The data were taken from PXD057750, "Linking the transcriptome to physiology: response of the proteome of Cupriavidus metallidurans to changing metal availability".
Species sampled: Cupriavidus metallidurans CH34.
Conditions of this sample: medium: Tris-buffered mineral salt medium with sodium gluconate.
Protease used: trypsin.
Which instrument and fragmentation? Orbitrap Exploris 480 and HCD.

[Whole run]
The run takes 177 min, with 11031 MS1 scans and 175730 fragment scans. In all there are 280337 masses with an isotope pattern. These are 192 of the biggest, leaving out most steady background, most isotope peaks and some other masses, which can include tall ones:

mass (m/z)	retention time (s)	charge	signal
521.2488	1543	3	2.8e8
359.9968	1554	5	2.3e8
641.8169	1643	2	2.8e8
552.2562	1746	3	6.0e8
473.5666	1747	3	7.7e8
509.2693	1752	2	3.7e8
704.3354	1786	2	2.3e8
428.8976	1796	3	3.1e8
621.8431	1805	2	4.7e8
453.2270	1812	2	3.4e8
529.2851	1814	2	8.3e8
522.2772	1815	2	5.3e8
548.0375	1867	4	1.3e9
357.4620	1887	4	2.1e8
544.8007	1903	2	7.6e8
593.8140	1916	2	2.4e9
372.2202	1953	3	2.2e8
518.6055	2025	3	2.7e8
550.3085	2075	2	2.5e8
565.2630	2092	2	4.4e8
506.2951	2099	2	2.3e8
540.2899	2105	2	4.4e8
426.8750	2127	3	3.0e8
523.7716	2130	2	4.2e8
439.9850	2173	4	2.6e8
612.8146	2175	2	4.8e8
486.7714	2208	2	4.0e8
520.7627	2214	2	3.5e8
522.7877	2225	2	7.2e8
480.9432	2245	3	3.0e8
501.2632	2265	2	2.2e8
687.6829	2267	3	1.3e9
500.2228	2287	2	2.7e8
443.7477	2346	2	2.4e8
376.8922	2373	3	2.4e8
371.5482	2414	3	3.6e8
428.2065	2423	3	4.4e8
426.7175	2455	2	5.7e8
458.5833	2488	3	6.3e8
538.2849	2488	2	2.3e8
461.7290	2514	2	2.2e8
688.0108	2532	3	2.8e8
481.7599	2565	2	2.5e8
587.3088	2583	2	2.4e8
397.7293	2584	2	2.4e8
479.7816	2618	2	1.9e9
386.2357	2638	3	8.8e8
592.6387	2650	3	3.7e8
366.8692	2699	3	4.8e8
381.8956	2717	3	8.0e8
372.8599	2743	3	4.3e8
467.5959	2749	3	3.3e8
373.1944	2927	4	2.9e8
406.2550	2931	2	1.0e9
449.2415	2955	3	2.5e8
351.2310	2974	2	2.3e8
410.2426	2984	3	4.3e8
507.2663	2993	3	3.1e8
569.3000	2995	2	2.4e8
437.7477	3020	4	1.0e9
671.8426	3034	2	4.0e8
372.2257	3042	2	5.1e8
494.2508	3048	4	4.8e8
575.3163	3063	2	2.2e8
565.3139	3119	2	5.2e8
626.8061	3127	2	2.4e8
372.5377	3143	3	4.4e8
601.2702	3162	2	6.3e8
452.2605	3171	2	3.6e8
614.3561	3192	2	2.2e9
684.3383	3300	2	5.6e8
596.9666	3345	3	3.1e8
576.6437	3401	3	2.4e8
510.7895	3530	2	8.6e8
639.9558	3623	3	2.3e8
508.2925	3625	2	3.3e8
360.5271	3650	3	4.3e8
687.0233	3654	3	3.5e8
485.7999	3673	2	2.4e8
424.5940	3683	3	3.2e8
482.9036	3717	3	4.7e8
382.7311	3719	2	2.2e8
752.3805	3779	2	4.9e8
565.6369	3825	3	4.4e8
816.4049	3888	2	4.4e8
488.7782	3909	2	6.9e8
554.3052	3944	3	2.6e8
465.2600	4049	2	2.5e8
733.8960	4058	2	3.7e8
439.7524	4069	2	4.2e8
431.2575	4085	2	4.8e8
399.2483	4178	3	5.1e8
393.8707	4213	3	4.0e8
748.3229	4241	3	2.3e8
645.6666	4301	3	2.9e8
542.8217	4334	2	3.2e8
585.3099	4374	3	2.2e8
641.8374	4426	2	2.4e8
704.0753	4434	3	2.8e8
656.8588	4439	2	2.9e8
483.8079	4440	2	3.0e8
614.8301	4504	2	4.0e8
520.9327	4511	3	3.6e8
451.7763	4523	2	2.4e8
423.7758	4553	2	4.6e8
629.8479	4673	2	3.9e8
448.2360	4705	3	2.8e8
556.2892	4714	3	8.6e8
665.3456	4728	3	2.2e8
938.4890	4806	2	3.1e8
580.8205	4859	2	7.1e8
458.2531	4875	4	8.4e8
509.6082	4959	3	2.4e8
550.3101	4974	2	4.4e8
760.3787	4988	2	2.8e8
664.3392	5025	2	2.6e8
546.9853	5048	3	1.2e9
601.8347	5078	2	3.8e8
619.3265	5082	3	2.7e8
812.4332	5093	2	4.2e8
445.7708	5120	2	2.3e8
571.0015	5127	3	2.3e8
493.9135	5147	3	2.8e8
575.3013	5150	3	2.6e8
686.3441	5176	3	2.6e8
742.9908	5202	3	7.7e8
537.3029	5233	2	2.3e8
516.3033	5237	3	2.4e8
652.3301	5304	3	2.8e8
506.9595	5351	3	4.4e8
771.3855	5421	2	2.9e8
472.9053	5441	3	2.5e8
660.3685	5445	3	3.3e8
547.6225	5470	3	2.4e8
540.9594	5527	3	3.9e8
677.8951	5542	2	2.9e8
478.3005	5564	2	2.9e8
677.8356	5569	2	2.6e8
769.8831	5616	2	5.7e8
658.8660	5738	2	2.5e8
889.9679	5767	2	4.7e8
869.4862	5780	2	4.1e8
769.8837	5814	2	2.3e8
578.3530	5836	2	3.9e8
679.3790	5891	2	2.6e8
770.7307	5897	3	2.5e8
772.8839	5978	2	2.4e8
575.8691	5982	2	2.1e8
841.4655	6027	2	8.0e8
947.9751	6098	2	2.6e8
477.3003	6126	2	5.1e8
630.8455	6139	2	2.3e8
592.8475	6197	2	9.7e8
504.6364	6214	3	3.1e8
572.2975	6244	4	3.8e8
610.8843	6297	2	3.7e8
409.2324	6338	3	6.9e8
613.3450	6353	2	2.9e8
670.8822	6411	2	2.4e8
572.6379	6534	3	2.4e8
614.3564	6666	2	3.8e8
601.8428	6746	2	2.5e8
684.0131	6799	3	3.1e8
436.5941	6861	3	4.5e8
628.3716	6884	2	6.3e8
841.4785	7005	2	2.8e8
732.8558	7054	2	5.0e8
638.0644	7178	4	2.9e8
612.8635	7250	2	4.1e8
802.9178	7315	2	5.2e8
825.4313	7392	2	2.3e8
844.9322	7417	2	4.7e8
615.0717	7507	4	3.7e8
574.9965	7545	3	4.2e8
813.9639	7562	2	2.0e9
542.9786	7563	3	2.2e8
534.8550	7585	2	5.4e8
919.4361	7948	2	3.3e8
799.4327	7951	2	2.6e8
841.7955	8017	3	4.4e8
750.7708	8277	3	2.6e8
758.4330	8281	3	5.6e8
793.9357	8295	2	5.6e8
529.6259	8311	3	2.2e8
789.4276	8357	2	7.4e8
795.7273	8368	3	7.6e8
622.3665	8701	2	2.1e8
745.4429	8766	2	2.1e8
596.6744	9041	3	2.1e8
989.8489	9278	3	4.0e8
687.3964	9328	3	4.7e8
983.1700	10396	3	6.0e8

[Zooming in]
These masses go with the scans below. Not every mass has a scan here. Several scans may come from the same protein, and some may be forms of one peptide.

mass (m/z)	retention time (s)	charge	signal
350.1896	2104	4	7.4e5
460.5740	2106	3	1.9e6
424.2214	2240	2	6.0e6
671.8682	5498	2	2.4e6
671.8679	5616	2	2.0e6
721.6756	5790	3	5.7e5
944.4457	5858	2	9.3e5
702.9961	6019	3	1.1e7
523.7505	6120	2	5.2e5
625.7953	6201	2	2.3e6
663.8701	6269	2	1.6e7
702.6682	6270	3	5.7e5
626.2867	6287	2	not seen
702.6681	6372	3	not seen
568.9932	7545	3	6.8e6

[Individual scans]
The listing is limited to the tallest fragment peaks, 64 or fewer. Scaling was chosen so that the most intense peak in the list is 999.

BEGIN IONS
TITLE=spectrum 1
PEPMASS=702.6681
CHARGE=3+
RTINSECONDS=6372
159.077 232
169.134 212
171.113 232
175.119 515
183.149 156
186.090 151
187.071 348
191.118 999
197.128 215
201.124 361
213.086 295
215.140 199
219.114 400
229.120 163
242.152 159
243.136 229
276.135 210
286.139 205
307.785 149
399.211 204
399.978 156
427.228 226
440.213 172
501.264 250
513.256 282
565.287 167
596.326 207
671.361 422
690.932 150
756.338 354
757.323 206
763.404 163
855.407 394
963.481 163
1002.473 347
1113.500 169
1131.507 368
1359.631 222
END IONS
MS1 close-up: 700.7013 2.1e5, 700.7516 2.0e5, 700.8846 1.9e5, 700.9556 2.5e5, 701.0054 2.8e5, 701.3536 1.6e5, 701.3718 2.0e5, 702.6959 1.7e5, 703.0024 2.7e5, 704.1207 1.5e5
Fragment matches: 175.119 [y(1) +R], 399.211 [y(3) +HS], 513.256 [y(4) +N], 756.338 [y(6) +QD], 855.407 [y(7) +V], 1002.473 [y(8) +F], 1131.507 [y(9) +E], 1359.631 [y(11) +DL], 219.114 [b(2) +AF], 276.135 [b(3) +G], 1113.500 [y(9)-H2O], 191.118 [a(2)], 159.077 [int(TG)], 171.113 [int(GL)], 187.071 [int(GE)], 201.124 [int(LD-CO)], 215.140 [int(LE-CO)], 229.120 [int(LD)], 243.136 [int(LE)], 286.139 [int(GLD)]
Best hit: AFGEATGLDLEFVQDNHSR
How sure: 0.99

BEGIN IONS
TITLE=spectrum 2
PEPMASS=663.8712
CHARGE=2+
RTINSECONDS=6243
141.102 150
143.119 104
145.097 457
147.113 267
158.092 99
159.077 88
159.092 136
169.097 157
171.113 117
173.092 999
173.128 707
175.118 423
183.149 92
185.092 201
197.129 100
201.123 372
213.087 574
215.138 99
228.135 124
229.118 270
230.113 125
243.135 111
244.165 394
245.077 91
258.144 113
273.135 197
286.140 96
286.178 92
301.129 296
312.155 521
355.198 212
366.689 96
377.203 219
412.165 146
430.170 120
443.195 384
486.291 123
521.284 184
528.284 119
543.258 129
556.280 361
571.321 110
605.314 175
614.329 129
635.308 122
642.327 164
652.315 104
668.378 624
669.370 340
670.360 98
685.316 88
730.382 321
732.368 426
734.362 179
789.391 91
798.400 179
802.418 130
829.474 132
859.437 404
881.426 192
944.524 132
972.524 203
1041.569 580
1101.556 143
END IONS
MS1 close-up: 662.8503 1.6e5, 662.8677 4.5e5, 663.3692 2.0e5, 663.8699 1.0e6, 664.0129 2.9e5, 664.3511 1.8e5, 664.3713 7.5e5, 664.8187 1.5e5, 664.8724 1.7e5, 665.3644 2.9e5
Fragment matches: 147.113 [y(1) +K], 244.165 [y(2) +P], 486.291 [y(4) +IE], 829.474 [y(7) +VMI], 944.524 [y(8) +D], 1041.569 [y(9) +P], 521.284 [y(9)++], 173.092 [b(2) +TA], 286.178 [b(3) +I], 355.198 [y(3)-H2O], 145.097 [a(2)], 312.155 [int(PDV)], 443.195 [int(PDVM)], 556.280 [int(PDVMI)]
Best hit: TAIPDVMIIEPK
How sure: 0.99
Likely also present: HYEIVFIVHPDQSEQVPAM(ox)IER, 4+, precursor 664.08. Ions: 175.118 [y(1)], 301.129 [b(2)], 430.170 [b(3)], 543.258 [b(4)], 642.327 [b(5)], 732.368 [y(6)], 789.391 [b(6)]

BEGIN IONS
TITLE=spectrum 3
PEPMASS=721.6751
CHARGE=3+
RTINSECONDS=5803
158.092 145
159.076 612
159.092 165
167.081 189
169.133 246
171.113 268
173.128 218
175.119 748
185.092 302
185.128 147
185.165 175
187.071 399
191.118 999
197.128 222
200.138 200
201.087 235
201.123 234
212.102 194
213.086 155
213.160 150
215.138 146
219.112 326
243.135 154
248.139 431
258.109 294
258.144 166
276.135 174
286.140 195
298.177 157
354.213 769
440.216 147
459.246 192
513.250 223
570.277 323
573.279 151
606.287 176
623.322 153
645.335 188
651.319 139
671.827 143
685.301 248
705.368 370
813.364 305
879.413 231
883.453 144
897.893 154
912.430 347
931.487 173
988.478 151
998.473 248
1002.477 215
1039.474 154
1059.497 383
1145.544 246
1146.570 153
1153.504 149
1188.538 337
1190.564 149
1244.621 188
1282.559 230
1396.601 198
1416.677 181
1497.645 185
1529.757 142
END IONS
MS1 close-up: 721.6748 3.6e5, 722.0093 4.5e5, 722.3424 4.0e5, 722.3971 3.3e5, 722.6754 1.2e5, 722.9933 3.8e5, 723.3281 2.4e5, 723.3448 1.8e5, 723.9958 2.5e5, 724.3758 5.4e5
Relative to scan 1, the neutral mass is about 57.02 Da heavier. Shared peaks include that scan's b(2), b(3) and y(1). Shifted by that mass: that scan's y(4) to 570.277, y(6) to 813.364, y(7) to 912.430, y(8) to 1059.497, y(9) to 1188.538.
Fragment matches: 175.119 [y(1) +R], 570.277 [y(4) +NH(cam)S], 685.301 [y(5) +D], 813.364 [y(6) +Q], 912.430 [y(7) +V], 1059.497 [y(8) +F], 1188.538 [y(9) +E], 651.319 [y(10)++ +L], 1416.677 [y(11) +D], 1529.757 [y(12) +L], 219.112 [b(2) +AF], 276.135 [b(3) +G], 158.092 [y(1)-NH3], 191.118 [a(2)], 248.139 [a(3)], 258.109 [int(GEA)], 286.140 [int(GLD)]
Best hit: AFGEATGLDLEFVQDNH(cam)SR
How sure: 0.65
Other possibilities: AFGEATGLDLEFVQD(cam)NHSR (0.05)

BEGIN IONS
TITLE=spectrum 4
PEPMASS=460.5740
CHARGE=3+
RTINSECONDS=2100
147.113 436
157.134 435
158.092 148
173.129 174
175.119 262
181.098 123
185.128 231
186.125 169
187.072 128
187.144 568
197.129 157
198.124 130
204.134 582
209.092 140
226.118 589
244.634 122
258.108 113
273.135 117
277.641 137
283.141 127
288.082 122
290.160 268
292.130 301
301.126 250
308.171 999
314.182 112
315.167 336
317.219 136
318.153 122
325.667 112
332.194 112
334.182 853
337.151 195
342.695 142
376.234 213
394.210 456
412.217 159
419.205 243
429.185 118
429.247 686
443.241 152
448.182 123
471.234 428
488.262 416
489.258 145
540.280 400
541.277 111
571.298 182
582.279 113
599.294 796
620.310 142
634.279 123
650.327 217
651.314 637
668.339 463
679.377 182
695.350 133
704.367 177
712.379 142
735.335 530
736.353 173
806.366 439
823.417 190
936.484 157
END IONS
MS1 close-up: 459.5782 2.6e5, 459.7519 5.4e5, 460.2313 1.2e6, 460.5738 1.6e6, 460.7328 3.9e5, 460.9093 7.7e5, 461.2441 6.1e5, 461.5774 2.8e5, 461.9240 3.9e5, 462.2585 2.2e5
Fragment matches: 147.113 [y(1) +K], 204.134 [y(2) +G], 332.194 [y(3) +Q], 429.247 [y(4) +P], 540.280 [y(5) +Q(-nh3)], 668.339 [y(6) +Q], 308.171 [b(3) +GLH], 471.234 [b(4) +Y], 599.294 [b(5) +Q], 712.379 [b(6) +I], 186.125 [y(2)-H2O], 314.182 [y(3)-H2O], 315.167 [y(3)-NH3], 412.217 [y(4)-NH3], 651.314 [y(6)-NH3], 290.160 [b(3)-H2O], 695.350 [b(6)-NH3], 823.417 [b(7)-NH3], 443.241 [a(4)], 571.298 [a(5)], 283.141 [int(PQG)], 337.151 [int(QQ(-nh3)P)], 429.185 [int(HYQ)]
Best hit: GLHYQIQQ(-nh3)PQGK
How sure: 0.50
Other possibilities: GLHYQIQ(-nh3)QPQGK (0.25)

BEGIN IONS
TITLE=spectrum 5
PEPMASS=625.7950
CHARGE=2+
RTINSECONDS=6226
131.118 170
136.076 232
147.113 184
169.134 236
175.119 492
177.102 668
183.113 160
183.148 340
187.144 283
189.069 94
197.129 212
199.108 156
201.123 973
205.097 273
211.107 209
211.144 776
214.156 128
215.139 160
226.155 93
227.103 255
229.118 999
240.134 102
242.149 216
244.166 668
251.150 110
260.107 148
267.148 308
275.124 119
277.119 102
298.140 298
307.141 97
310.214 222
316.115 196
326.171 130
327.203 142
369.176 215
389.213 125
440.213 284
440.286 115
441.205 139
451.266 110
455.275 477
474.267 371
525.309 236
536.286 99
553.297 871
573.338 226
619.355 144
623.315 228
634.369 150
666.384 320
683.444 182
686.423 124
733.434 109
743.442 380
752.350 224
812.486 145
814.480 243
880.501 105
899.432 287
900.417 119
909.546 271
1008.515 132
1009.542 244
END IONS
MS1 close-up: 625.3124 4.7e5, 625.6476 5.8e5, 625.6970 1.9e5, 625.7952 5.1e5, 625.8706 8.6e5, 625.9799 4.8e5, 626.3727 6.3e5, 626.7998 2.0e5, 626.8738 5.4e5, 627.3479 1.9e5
Fragment matches: 147.113 [y(1) +K], 389.213 [y(3) +NQ], 536.286 [y(4) +F], 623.315 [y(5) +S], 752.350 [y(6) +E], 899.432 [y(7) +F], 205.097 [b(2) +GF], 441.205 [y(7)-H2O++], 177.102 [a(2)]
Best hit: GFFFESFNQK
How sure: 0.90

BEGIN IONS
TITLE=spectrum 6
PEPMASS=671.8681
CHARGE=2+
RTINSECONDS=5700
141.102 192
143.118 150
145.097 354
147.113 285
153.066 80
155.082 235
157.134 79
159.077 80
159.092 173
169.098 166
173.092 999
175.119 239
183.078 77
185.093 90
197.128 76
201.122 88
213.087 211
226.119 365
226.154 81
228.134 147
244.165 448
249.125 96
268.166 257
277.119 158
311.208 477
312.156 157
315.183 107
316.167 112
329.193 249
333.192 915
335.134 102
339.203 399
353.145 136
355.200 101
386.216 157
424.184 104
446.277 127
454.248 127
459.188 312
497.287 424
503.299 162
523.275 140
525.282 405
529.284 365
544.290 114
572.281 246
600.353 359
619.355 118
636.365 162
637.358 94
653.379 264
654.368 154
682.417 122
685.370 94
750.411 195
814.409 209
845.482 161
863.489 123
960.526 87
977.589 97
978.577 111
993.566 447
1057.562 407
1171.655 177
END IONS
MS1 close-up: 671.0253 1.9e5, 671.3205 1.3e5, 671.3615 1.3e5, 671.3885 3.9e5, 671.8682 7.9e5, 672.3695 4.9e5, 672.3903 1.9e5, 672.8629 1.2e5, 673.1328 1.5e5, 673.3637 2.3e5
Compared with scan 2, this peptide measures about 15.99 Da heavier. The peaks in common include scan 2's b(2), y(1) and y(2). Moved by the same mass, divided by the ion's charge: scan 2's y(7) to 845.482, y(9) to 1057.562, y(9)++ to 529.284.
Fragment matches: 147.113 [y(1) +K], 244.165 [y(2) +P], 845.482 [y(7)], 1057.562 [y(9) +PD], 529.284 [y(9)++], 173.092 [b(2) +TA], 226.154 [y(2)-H2O], 355.200 [y(3)-H2O], 682.417 [y(6)-CH4SO], 993.566 [y(9)-CH4SO], 497.287 [y(9)-CH4SO++], 155.082 [b(2)-H2O], 268.166 [b(3)-H2O], 145.097 [a(2)], 312.156 [int(PDV)], 459.188 [int(PDVM(ox))]
Best hit: TAIPDVM(ox)IIEPK
How sure: 0.99

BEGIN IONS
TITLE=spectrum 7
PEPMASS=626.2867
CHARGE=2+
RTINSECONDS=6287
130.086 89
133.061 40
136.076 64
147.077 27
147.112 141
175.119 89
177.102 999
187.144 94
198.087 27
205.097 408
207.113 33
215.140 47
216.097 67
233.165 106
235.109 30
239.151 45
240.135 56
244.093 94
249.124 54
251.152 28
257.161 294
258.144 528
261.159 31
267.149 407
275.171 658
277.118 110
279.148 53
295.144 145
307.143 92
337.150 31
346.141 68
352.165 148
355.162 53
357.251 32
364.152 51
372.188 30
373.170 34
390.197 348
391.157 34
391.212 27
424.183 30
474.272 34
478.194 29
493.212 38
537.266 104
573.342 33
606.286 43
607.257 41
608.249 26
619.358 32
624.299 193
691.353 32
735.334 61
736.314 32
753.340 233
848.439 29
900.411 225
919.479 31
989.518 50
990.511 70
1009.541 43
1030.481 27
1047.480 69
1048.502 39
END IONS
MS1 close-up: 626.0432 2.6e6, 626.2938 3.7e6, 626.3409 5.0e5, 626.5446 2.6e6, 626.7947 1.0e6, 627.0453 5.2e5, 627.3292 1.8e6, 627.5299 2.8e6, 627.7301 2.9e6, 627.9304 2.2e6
Against scan 5, the neutral mass is about 0.98 Da heavier. Recurring here: scan 5's b(2) and y(1). Moved by the same mass: scan 5's y(3) to 390.197, y(4) to 537.266, y(5) to 624.299, y(6) to 753.340, y(7) to 900.411.
Fragment matches: 147.112 [y(1) +K], 275.171 [y(2) +Q], 390.197 [y(3) +N(deam)], 537.266 [y(4) +F], 624.299 [y(5) +S], 753.340 [y(6) +E], 900.411 [y(7) +F], 1047.480 [y(8) +F], 205.097 [b(2) +GF], 352.165 [b(3) +F], 130.086 [y(1)-NH3], 257.161 [y(2)-H2O], 258.144 [y(2)-NH3], 372.188 [y(3)-H2O], 373.170 [y(3)-NH3], 606.286 [y(5)-H2O], 735.334 [y(6)-H2O], 736.314 [y(6)-NH3], 177.102 [a(2)], 207.113 [int(SF-CO)], 216.097 [int(N(deam)Q-CO)], 235.109 [int(SF)], 244.093 [int(N(deam)Q)], 249.124 [int(FE-CO)], 267.149 [int(FF-CO)], 277.118 [int(FE)], 295.144 [int(FF)], 346.141 [int(FES-H2O)], 364.152 [int(FES)], 424.183 [int(FFE)], 478.194 [int(SFN(deam)Q)]
Best hit: GFFFESFN(deam)QK
How sure: 0.99

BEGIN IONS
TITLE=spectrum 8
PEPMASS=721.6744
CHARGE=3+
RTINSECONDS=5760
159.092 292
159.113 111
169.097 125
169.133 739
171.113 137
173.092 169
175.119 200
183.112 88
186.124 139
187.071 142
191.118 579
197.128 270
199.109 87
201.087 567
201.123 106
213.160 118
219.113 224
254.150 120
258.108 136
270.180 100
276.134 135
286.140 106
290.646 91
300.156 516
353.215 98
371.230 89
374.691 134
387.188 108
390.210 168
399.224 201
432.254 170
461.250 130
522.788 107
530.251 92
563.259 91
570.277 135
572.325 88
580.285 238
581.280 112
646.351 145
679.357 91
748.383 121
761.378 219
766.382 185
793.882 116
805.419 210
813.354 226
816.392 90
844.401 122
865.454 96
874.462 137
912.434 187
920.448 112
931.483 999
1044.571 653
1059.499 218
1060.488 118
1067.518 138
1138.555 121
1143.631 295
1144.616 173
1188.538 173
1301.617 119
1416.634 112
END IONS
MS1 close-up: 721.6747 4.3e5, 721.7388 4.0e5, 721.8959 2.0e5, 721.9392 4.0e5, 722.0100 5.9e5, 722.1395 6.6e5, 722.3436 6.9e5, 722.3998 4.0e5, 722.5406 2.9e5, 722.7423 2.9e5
Relative to scan 1, this peptide measures about 57.02 Da heavier. Shared peaks include that scan's b(2), b(3) and y(1). Moved by the same mass: scan 1's y(4) to 570.277, y(6) to 813.354, y(7) to 912.434, y(8) to 1059.499, y(9) to 1188.538.
Fragment matches: 175.119 [y(1) +R], 570.277 [y(4) +NH(cam)S], 813.354 [y(6) +QD], 912.434 [y(7) +V], 1059.499 [y(8) +F], 530.251 [y(8)++], 1188.538 [y(9) +E], 1301.617 [y(10) +L], 1416.634 [y(11) +D], 793.882 [y(13)++ +GL], 844.401 [y(14)++ +T], 219.113 [b(2) +AF], 276.134 [b(3) +G], 191.118 [a(2)], 258.108 [int(GEA)], 286.140 [int(GLD)], 387.188 [int(TGLD)], 399.224 [int(GLDL)]
Best hit: AFGEATGLDLEFVQDNH(cam)SR
How sure: 0.70

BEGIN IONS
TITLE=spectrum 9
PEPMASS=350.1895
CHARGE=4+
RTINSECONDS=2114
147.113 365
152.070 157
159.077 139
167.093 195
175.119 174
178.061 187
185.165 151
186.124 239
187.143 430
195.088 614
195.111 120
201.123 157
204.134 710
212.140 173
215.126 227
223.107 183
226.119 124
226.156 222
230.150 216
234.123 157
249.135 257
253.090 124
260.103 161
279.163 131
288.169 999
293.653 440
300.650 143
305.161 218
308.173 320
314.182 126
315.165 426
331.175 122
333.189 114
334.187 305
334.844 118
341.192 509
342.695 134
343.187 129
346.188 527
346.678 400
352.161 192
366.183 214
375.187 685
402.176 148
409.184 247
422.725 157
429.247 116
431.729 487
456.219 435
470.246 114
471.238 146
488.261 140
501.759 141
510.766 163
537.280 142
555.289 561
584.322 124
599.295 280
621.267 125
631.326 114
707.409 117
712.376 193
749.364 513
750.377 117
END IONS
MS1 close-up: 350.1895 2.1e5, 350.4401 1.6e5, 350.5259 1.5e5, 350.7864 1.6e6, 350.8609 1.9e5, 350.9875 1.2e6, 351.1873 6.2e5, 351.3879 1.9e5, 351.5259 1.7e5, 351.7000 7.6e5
Fragment matches: 147.113 [y(1) +K], 204.134 [y(2) +G], 429.247 [y(4) +PQ], 215.126 [y(4)++], 343.187 [y(6)++ +QQ], 308.173 [b(3) +GLH], 471.238 [b(4) +Y], 599.295 [b(5) +Q], 712.376 [b(6) +I], 186.124 [y(2)-H2O], 314.182 [y(3)-H2O], 315.165 [y(3)-NH3]
Best hit: GLHYQIQQPQGK as its M+1 isotope
How sure: 0.98

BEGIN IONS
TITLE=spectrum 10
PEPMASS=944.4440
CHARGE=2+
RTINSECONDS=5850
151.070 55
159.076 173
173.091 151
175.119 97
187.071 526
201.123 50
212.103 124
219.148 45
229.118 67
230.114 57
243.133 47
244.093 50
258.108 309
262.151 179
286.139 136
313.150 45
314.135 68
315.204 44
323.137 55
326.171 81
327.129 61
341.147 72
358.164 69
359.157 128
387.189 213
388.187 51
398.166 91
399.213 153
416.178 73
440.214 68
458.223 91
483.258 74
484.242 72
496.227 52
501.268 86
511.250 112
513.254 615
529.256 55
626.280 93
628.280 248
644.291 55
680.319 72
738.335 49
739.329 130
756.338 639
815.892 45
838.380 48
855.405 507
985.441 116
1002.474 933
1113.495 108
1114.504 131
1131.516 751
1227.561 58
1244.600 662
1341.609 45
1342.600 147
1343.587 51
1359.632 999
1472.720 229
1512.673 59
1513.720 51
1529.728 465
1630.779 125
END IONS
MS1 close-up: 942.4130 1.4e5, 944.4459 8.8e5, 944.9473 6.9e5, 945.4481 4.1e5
Compared with scan 1, this peptide measures about 218.11 Da lighter. Recurring here: scan 1's y(1), y(3), y(4), y(6), y(7), y(8), y(9) and y(11).
Fragment matches: 175.119 [y(1) +R], 262.151 [y(2) +S], 399.213 [y(3) +H], 513.254 [y(4) +N], 628.280 [y(5) +D], 756.338 [y(6) +Q], 855.405 [y(7) +V], 1002.474 [y(8) +F], 1131.516 [y(9) +E], 1244.600 [y(10) +L], 1359.632 [y(11) +D], 680.319 [y(11)++], 1472.720 [y(12) +L], 1529.728 [y(13) +G], 1630.779 [y(14) +T], 815.892 [y(14)++], 187.071 [b(2) +GE], 258.108 [b(3) +A], 359.157 [b(4) +T], 416.178 [b(5) +G], 529.256 [b(6) +L], 644.291 [b(7) +D], 496.227 [y(4)-NH3], 738.335 [y(6)-H2O], 838.380 [y(7)-NH3], 985.441 [y(8)-NH3], 1113.495 [y(9)-H2O], 1341.609 [y(11)-H2O], 1342.600 [y(11)-NH3], 341.147 [b(4)-H2O], 398.166 [b(5)-H2O], 511.250 [b(6)-H2O], 626.280 [b(7)-H2O], 159.076 [a(2)], 230.114 [a(3)], 501.268 [a(6)], 173.091 [int(AT)], 201.123 [int(LD-CO)], 229.118 [int(LD)], 243.133 [int(LE)], 244.093 [int(QD)], 286.139 [int(GLD)], 387.189 [int(TGLD)], 1114.504 [y(9)-H2O M+1]
Best hit: GEATGLDLEFVQDNHSR
How sure: 0.99

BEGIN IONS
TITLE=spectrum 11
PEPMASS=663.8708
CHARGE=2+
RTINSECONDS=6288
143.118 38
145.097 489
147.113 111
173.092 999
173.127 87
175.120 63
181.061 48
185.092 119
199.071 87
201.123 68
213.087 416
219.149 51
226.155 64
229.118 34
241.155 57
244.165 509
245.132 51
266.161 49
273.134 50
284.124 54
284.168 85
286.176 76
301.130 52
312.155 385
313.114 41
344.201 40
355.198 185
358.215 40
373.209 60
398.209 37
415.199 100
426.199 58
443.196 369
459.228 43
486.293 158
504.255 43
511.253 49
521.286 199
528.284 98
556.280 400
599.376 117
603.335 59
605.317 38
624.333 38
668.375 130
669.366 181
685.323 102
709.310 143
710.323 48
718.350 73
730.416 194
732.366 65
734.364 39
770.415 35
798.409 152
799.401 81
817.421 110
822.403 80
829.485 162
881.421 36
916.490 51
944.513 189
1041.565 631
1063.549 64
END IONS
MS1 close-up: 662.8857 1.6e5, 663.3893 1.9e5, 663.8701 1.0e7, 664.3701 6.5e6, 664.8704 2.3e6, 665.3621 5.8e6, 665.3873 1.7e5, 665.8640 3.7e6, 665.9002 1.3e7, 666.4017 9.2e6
Same precursor as scan 2. Recurring here: scan 2's b(3), y(1), y(2), y(4), y(7), y(8), y(9) and y(9)++.
Fragment matches: 147.113 [y(1) +K], 244.165 [y(2) +P], 373.209 [y(3) +E], 486.293 [y(4) +I], 599.376 [y(5) +I], 730.416 [y(6) +M], 829.485 [y(7) +V], 944.513 [y(8) +D], 1041.565 [y(9) +P], 521.286 [y(9)++], 173.092 [b(2) +TA], 286.176 [b(3) +I], 226.155 [y(2)-H2O], 355.198 [y(3)-H2O], 145.097 [a(2)], 185.092 [int(PD-CO)], 213.087 [int(PD)], 245.132 [int(MI)], 312.155 [int(PDV)], 344.201 [int(VMI)], 358.215 [int(MII)], 443.196 [int(PDVM)], 459.228 [int(DVMI)], 556.280 [int(PDVMI)], 669.366 [int(PDVMII)]
Best hit: TAIPDVMIIEPK
How sure: 0.99

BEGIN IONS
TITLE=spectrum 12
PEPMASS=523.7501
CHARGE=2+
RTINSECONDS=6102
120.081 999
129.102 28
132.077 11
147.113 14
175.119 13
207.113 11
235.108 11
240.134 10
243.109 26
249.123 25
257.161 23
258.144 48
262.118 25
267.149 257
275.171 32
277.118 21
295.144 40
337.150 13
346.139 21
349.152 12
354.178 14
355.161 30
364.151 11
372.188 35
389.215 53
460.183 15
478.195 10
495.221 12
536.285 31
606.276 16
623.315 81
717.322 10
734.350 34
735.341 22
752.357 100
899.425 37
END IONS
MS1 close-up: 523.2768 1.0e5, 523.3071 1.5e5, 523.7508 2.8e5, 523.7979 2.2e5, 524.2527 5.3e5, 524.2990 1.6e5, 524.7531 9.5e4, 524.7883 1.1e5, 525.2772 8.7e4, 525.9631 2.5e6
Against scan 5, the neutral mass is about 204.09 Da lighter. Shared peaks include scan 5's y(1), y(3), y(4), y(5), y(6) and y(7).
Fragment matches: 147.113 [y(1) +K], 275.171 [y(2) +Q], 389.215 [y(3) +N], 536.285 [y(4) +F], 623.315 [y(5) +S], 752.357 [y(6) +E], 899.425 [y(7) +F], 295.144 [b(2) +FF], 129.102 [y(1)-H2O], 257.161 [y(2)-H2O], 258.144 [y(2)-NH3], 372.188 [y(3)-NH3], 734.350 [y(6)-H2O], 267.149 [a(2)], 207.113 [int(SF-CO)], 235.108 [int(SF)], 243.109 [int(NQ)], 249.123 [int(FE-CO)], 262.118 [int(FN)], 277.118 [int(FE)], 346.139 [int(FES-H2O)], 349.152 [int(SFN)], 364.151 [int(FES)], 478.195 [int(ESFN)], 120.081 [F immonium]
Best hit: FFESFNQK
How sure: 0.99

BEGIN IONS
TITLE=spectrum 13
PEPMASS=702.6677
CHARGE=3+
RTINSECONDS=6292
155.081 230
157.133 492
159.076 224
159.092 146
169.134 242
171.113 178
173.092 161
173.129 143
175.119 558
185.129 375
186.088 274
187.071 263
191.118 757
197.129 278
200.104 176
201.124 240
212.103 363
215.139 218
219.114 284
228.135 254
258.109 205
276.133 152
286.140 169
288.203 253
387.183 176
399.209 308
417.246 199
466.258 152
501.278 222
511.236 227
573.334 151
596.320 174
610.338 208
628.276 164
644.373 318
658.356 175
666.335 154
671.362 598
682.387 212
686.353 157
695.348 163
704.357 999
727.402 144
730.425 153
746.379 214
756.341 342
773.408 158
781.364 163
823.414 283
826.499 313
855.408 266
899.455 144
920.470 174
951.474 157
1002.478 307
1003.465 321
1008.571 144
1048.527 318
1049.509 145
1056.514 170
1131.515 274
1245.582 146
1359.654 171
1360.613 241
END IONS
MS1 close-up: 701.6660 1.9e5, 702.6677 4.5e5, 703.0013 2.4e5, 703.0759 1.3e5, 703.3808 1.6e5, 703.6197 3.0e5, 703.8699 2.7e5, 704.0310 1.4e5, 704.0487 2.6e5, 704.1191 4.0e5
The same precursor as scan 1. The peaks in common include that scan's b(3), y(1), y(3), y(6), y(7), y(8), y(9) and y(11).
Fragment matches: 175.119 [y(1) +R], 399.209 [y(3) +HS], 628.276 [y(5) +DN], 756.341 [y(6) +Q], 855.408 [y(7) +V], 1002.478 [y(8) +F], 1131.515 [y(9) +E], 1359.654 [y(11) +DL], 219.114 [b(2) +AF], 276.133 [b(3) +G], 191.118 [a(2)], 258.109 [int(GEA)], 286.140 [int(GLD)]
Best hit: AFGEATGLDLEFVQDNHSR
How sure: 0.99

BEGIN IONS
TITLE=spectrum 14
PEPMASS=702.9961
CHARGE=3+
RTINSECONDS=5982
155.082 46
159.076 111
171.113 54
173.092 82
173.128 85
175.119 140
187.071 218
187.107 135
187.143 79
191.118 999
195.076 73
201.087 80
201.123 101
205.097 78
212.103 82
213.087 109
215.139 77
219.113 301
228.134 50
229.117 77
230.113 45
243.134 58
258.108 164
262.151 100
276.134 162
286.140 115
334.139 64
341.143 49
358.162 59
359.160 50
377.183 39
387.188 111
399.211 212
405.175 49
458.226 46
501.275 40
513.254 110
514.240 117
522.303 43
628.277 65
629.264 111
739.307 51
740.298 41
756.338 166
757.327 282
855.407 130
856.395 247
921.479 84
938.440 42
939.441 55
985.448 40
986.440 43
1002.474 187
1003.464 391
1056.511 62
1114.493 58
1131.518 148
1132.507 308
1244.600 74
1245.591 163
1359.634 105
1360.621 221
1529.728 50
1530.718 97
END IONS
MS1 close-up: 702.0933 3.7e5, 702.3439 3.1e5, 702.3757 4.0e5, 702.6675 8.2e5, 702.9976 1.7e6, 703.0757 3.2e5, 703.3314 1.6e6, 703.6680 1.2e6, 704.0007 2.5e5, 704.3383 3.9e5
Compared with scan 1, the neutral mass is about 0.98 Da heavier. Recurring here: scan 1's b(2), b(3), y(1) and y(3). Moved by the same mass: that scan's y(4) to 514.240, y(6) to 757.327, y(7) to 856.395, y(8) to 1003.464, y(9) to 1132.507.
Fragment matches: 175.119 [y(1) +R], 262.151 [y(2) +S], 399.211 [y(3) +H], 514.240 [y(4) +N(deam)], 629.264 [y(5) +D], 757.327 [y(6) +Q], 856.395 [y(7) +V], 1003.464 [y(8) +F], 1132.507 [y(9) +E], 1245.591 [y(10) +L], 1360.621 [y(11) +D], 1530.718 [y(13) +GL], 219.113 [b(2) +AF], 276.134 [b(3) +G], 405.175 [b(4) +E], 739.307 [y(6)-H2O], 740.298 [y(6)-NH3], 985.448 [y(8)-H2O], 986.440 [y(8)-NH3], 1114.493 [y(9)-H2O], 191.118 [a(2)], 377.183 [a(4)], 155.082 [int(AT-H2O)], 159.076 [int(TG)], 171.113 [int(GL)], 173.092 [int(AT)], 187.071 [int(GE)], 201.087 [int(EA)], 201.123 [int(LD-CO)], 205.097 [int(FG)], 212.103 [int(ATG-H2O)], 215.139 [int(LE-CO)], 228.134 [int(VQ)], 229.117 [int(LD)], 230.113 [int(ATG)], 243.134 [int(LE)], 258.108 [int(GEA)], 286.140 [int(GLD)], 334.139 [int(FGE)], 358.162 [int(DLE)], 387.188 [int(TGLD)]
Best hit: AFGEATGLDLEFVQDN(deam)HSR
How sure: 0.90

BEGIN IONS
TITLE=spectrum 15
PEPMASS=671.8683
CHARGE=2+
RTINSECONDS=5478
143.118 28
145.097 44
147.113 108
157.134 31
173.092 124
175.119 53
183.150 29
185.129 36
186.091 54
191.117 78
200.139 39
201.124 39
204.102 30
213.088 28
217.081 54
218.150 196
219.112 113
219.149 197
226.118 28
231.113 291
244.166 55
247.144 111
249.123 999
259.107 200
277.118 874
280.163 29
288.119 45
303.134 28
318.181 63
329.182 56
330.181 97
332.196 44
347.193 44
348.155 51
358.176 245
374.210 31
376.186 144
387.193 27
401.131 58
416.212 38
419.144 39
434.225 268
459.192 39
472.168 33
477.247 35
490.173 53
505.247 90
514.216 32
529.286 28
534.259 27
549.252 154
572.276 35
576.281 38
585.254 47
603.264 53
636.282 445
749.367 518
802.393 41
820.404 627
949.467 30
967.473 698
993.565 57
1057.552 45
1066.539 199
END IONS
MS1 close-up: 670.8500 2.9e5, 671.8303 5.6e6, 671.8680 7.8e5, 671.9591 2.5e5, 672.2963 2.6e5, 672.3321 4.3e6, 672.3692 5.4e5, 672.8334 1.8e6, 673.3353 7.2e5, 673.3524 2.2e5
Same precursor as scan 6, but 4 min earlier. Recurring here: scan 6's b(2), y(1), y(2), y(9) and y(9)++.
Fragment matches: 147.113 [y(1) +K], 244.166 [y(2) +P], 1057.552 [y(9)], 529.286 [y(9)++], 173.092 [b(2) +TA], 993.565 [y(9)-CH4SO], 145.097 [a(2)]
Best hit: TAIPDVM(ox)IIEPK
How sure: 0.90
Likely also present: EFVFALSDSEAK, 2+, precursor 671.83. Ions: 218.150 [y(2)], 277.118 [b(2)], 347.193 [y(3)], 376.186 [b(3)], 434.225 [y(4)], 549.252 [y(5)], 636.282 [y(6)], 749.367 [y(7)], 820.404 [y(8)], 967.473 [y(9)], 1066.539 [y(10)]

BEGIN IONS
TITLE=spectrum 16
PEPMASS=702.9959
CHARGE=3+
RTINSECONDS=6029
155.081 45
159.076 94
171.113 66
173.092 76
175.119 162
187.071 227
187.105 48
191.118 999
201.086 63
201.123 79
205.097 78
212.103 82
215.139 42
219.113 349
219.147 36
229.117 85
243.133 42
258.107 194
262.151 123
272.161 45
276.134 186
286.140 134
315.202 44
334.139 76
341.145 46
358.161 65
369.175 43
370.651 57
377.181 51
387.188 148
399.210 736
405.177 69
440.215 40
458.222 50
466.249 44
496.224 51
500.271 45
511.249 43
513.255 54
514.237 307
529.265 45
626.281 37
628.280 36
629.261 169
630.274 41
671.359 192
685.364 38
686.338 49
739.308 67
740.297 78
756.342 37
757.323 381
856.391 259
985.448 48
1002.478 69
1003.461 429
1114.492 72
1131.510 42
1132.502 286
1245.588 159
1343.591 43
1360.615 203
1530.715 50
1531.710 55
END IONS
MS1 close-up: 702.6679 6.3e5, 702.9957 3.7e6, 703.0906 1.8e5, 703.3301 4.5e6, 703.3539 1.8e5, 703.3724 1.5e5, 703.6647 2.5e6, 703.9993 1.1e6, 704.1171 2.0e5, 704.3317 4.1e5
The same precursor as scan 14. The peaks in common include scan 14's y(5), y(6), y(7), y(8), y(9), y(10), y(11) and y(13).
Fragment matches: 175.119 [y(1) +R], 262.151 [y(2) +S], 399.210 [y(3) +H], 514.237 [y(4) +N(deam)], 629.261 [y(5) +D], 757.323 [y(6) +Q], 856.391 [y(7) +V], 1003.461 [y(8) +F], 1132.502 [y(9) +E], 1245.588 [y(10) +L], 1360.615 [y(11) +D], 1530.715 [y(13) +GL], 219.113 [b(2) +AF], 276.134 [b(3) +G], 405.177 [b(4) +E], 496.224 [y(4)-H2O], 739.308 [y(6)-H2O], 740.297 [y(6)-NH3], 370.651 [y(6)-NH3++], 985.448 [y(8)-H2O], 1114.492 [y(9)-H2O], 1343.591 [y(11)-NH3], 191.118 [a(2)], 377.181 [a(4)], 155.081 [int(AT-H2O)], 159.076 [int(TG)], 171.113 [int(GL)], 173.092 [int(AT)], 187.071 [int(GE)], 201.086 [int(EA)], 201.123 [int(LD-CO)], 205.097 [int(FG)], 215.139 [int(LE-CO)], 229.117 [int(LD)], 243.133 [int(LE)], 258.107 [int(GEA)], 272.161 [int(TGL)], 286.140 [int(GLD)], 334.139 [int(FGE)], 358.161 [int(DLE)], 387.188 [int(TGLD)], 1531.710 [y(13) M+1]
Best hit: AFGEATGLDLEFVQDN(deam)HSR
How sure: 0.95

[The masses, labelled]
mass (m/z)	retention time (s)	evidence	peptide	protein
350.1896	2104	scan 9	GLHYQIQQPQGK as its M+1 isotope	rfbC
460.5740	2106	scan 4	GLHYQIQQ(-nh3)PQGK (uncertain)	rfbC, if the peptide is right
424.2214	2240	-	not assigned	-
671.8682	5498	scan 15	TAIPDVM(ox)IIEPK	rfbC
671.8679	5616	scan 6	TAIPDVM(ox)IIEPK	rfbC
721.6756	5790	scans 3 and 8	AFGEATGLDLEFVQDNH(cam)SR (uncertain)	rfbC, if the peptide is right
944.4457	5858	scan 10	GEATGLDLEFVQDNHSR	rfbC
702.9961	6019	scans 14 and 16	AFGEATGLDLEFVQDN(deam)HSR	rfbC
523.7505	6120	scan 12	FFESFNQK	rfbC
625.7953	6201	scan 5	GFFFESFNQK	rfbC
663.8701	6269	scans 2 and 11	TAIPDVMIIEPK	rfbC
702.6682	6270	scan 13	AFGEATGLDLEFVQDNHSR	rfbC
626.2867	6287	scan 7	GFFFESFN(deam)QK	rfbC
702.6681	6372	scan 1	AFGEATGLDLEFVQDNHSR	rfbC
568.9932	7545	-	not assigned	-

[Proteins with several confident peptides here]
- Scans 1, 2, 5, 6, 7, 9, 10, 11, 12, 13, 14, 15 and 16: 6 peptides of dTDP-4-dehydrorhamnose 3,5-epimerase (rfbC, Q1LJS1). These scans cover residues 8-19, 26-54 and 62-73 of its 184 residues. Scans 3, 4 and 8 may belong here too.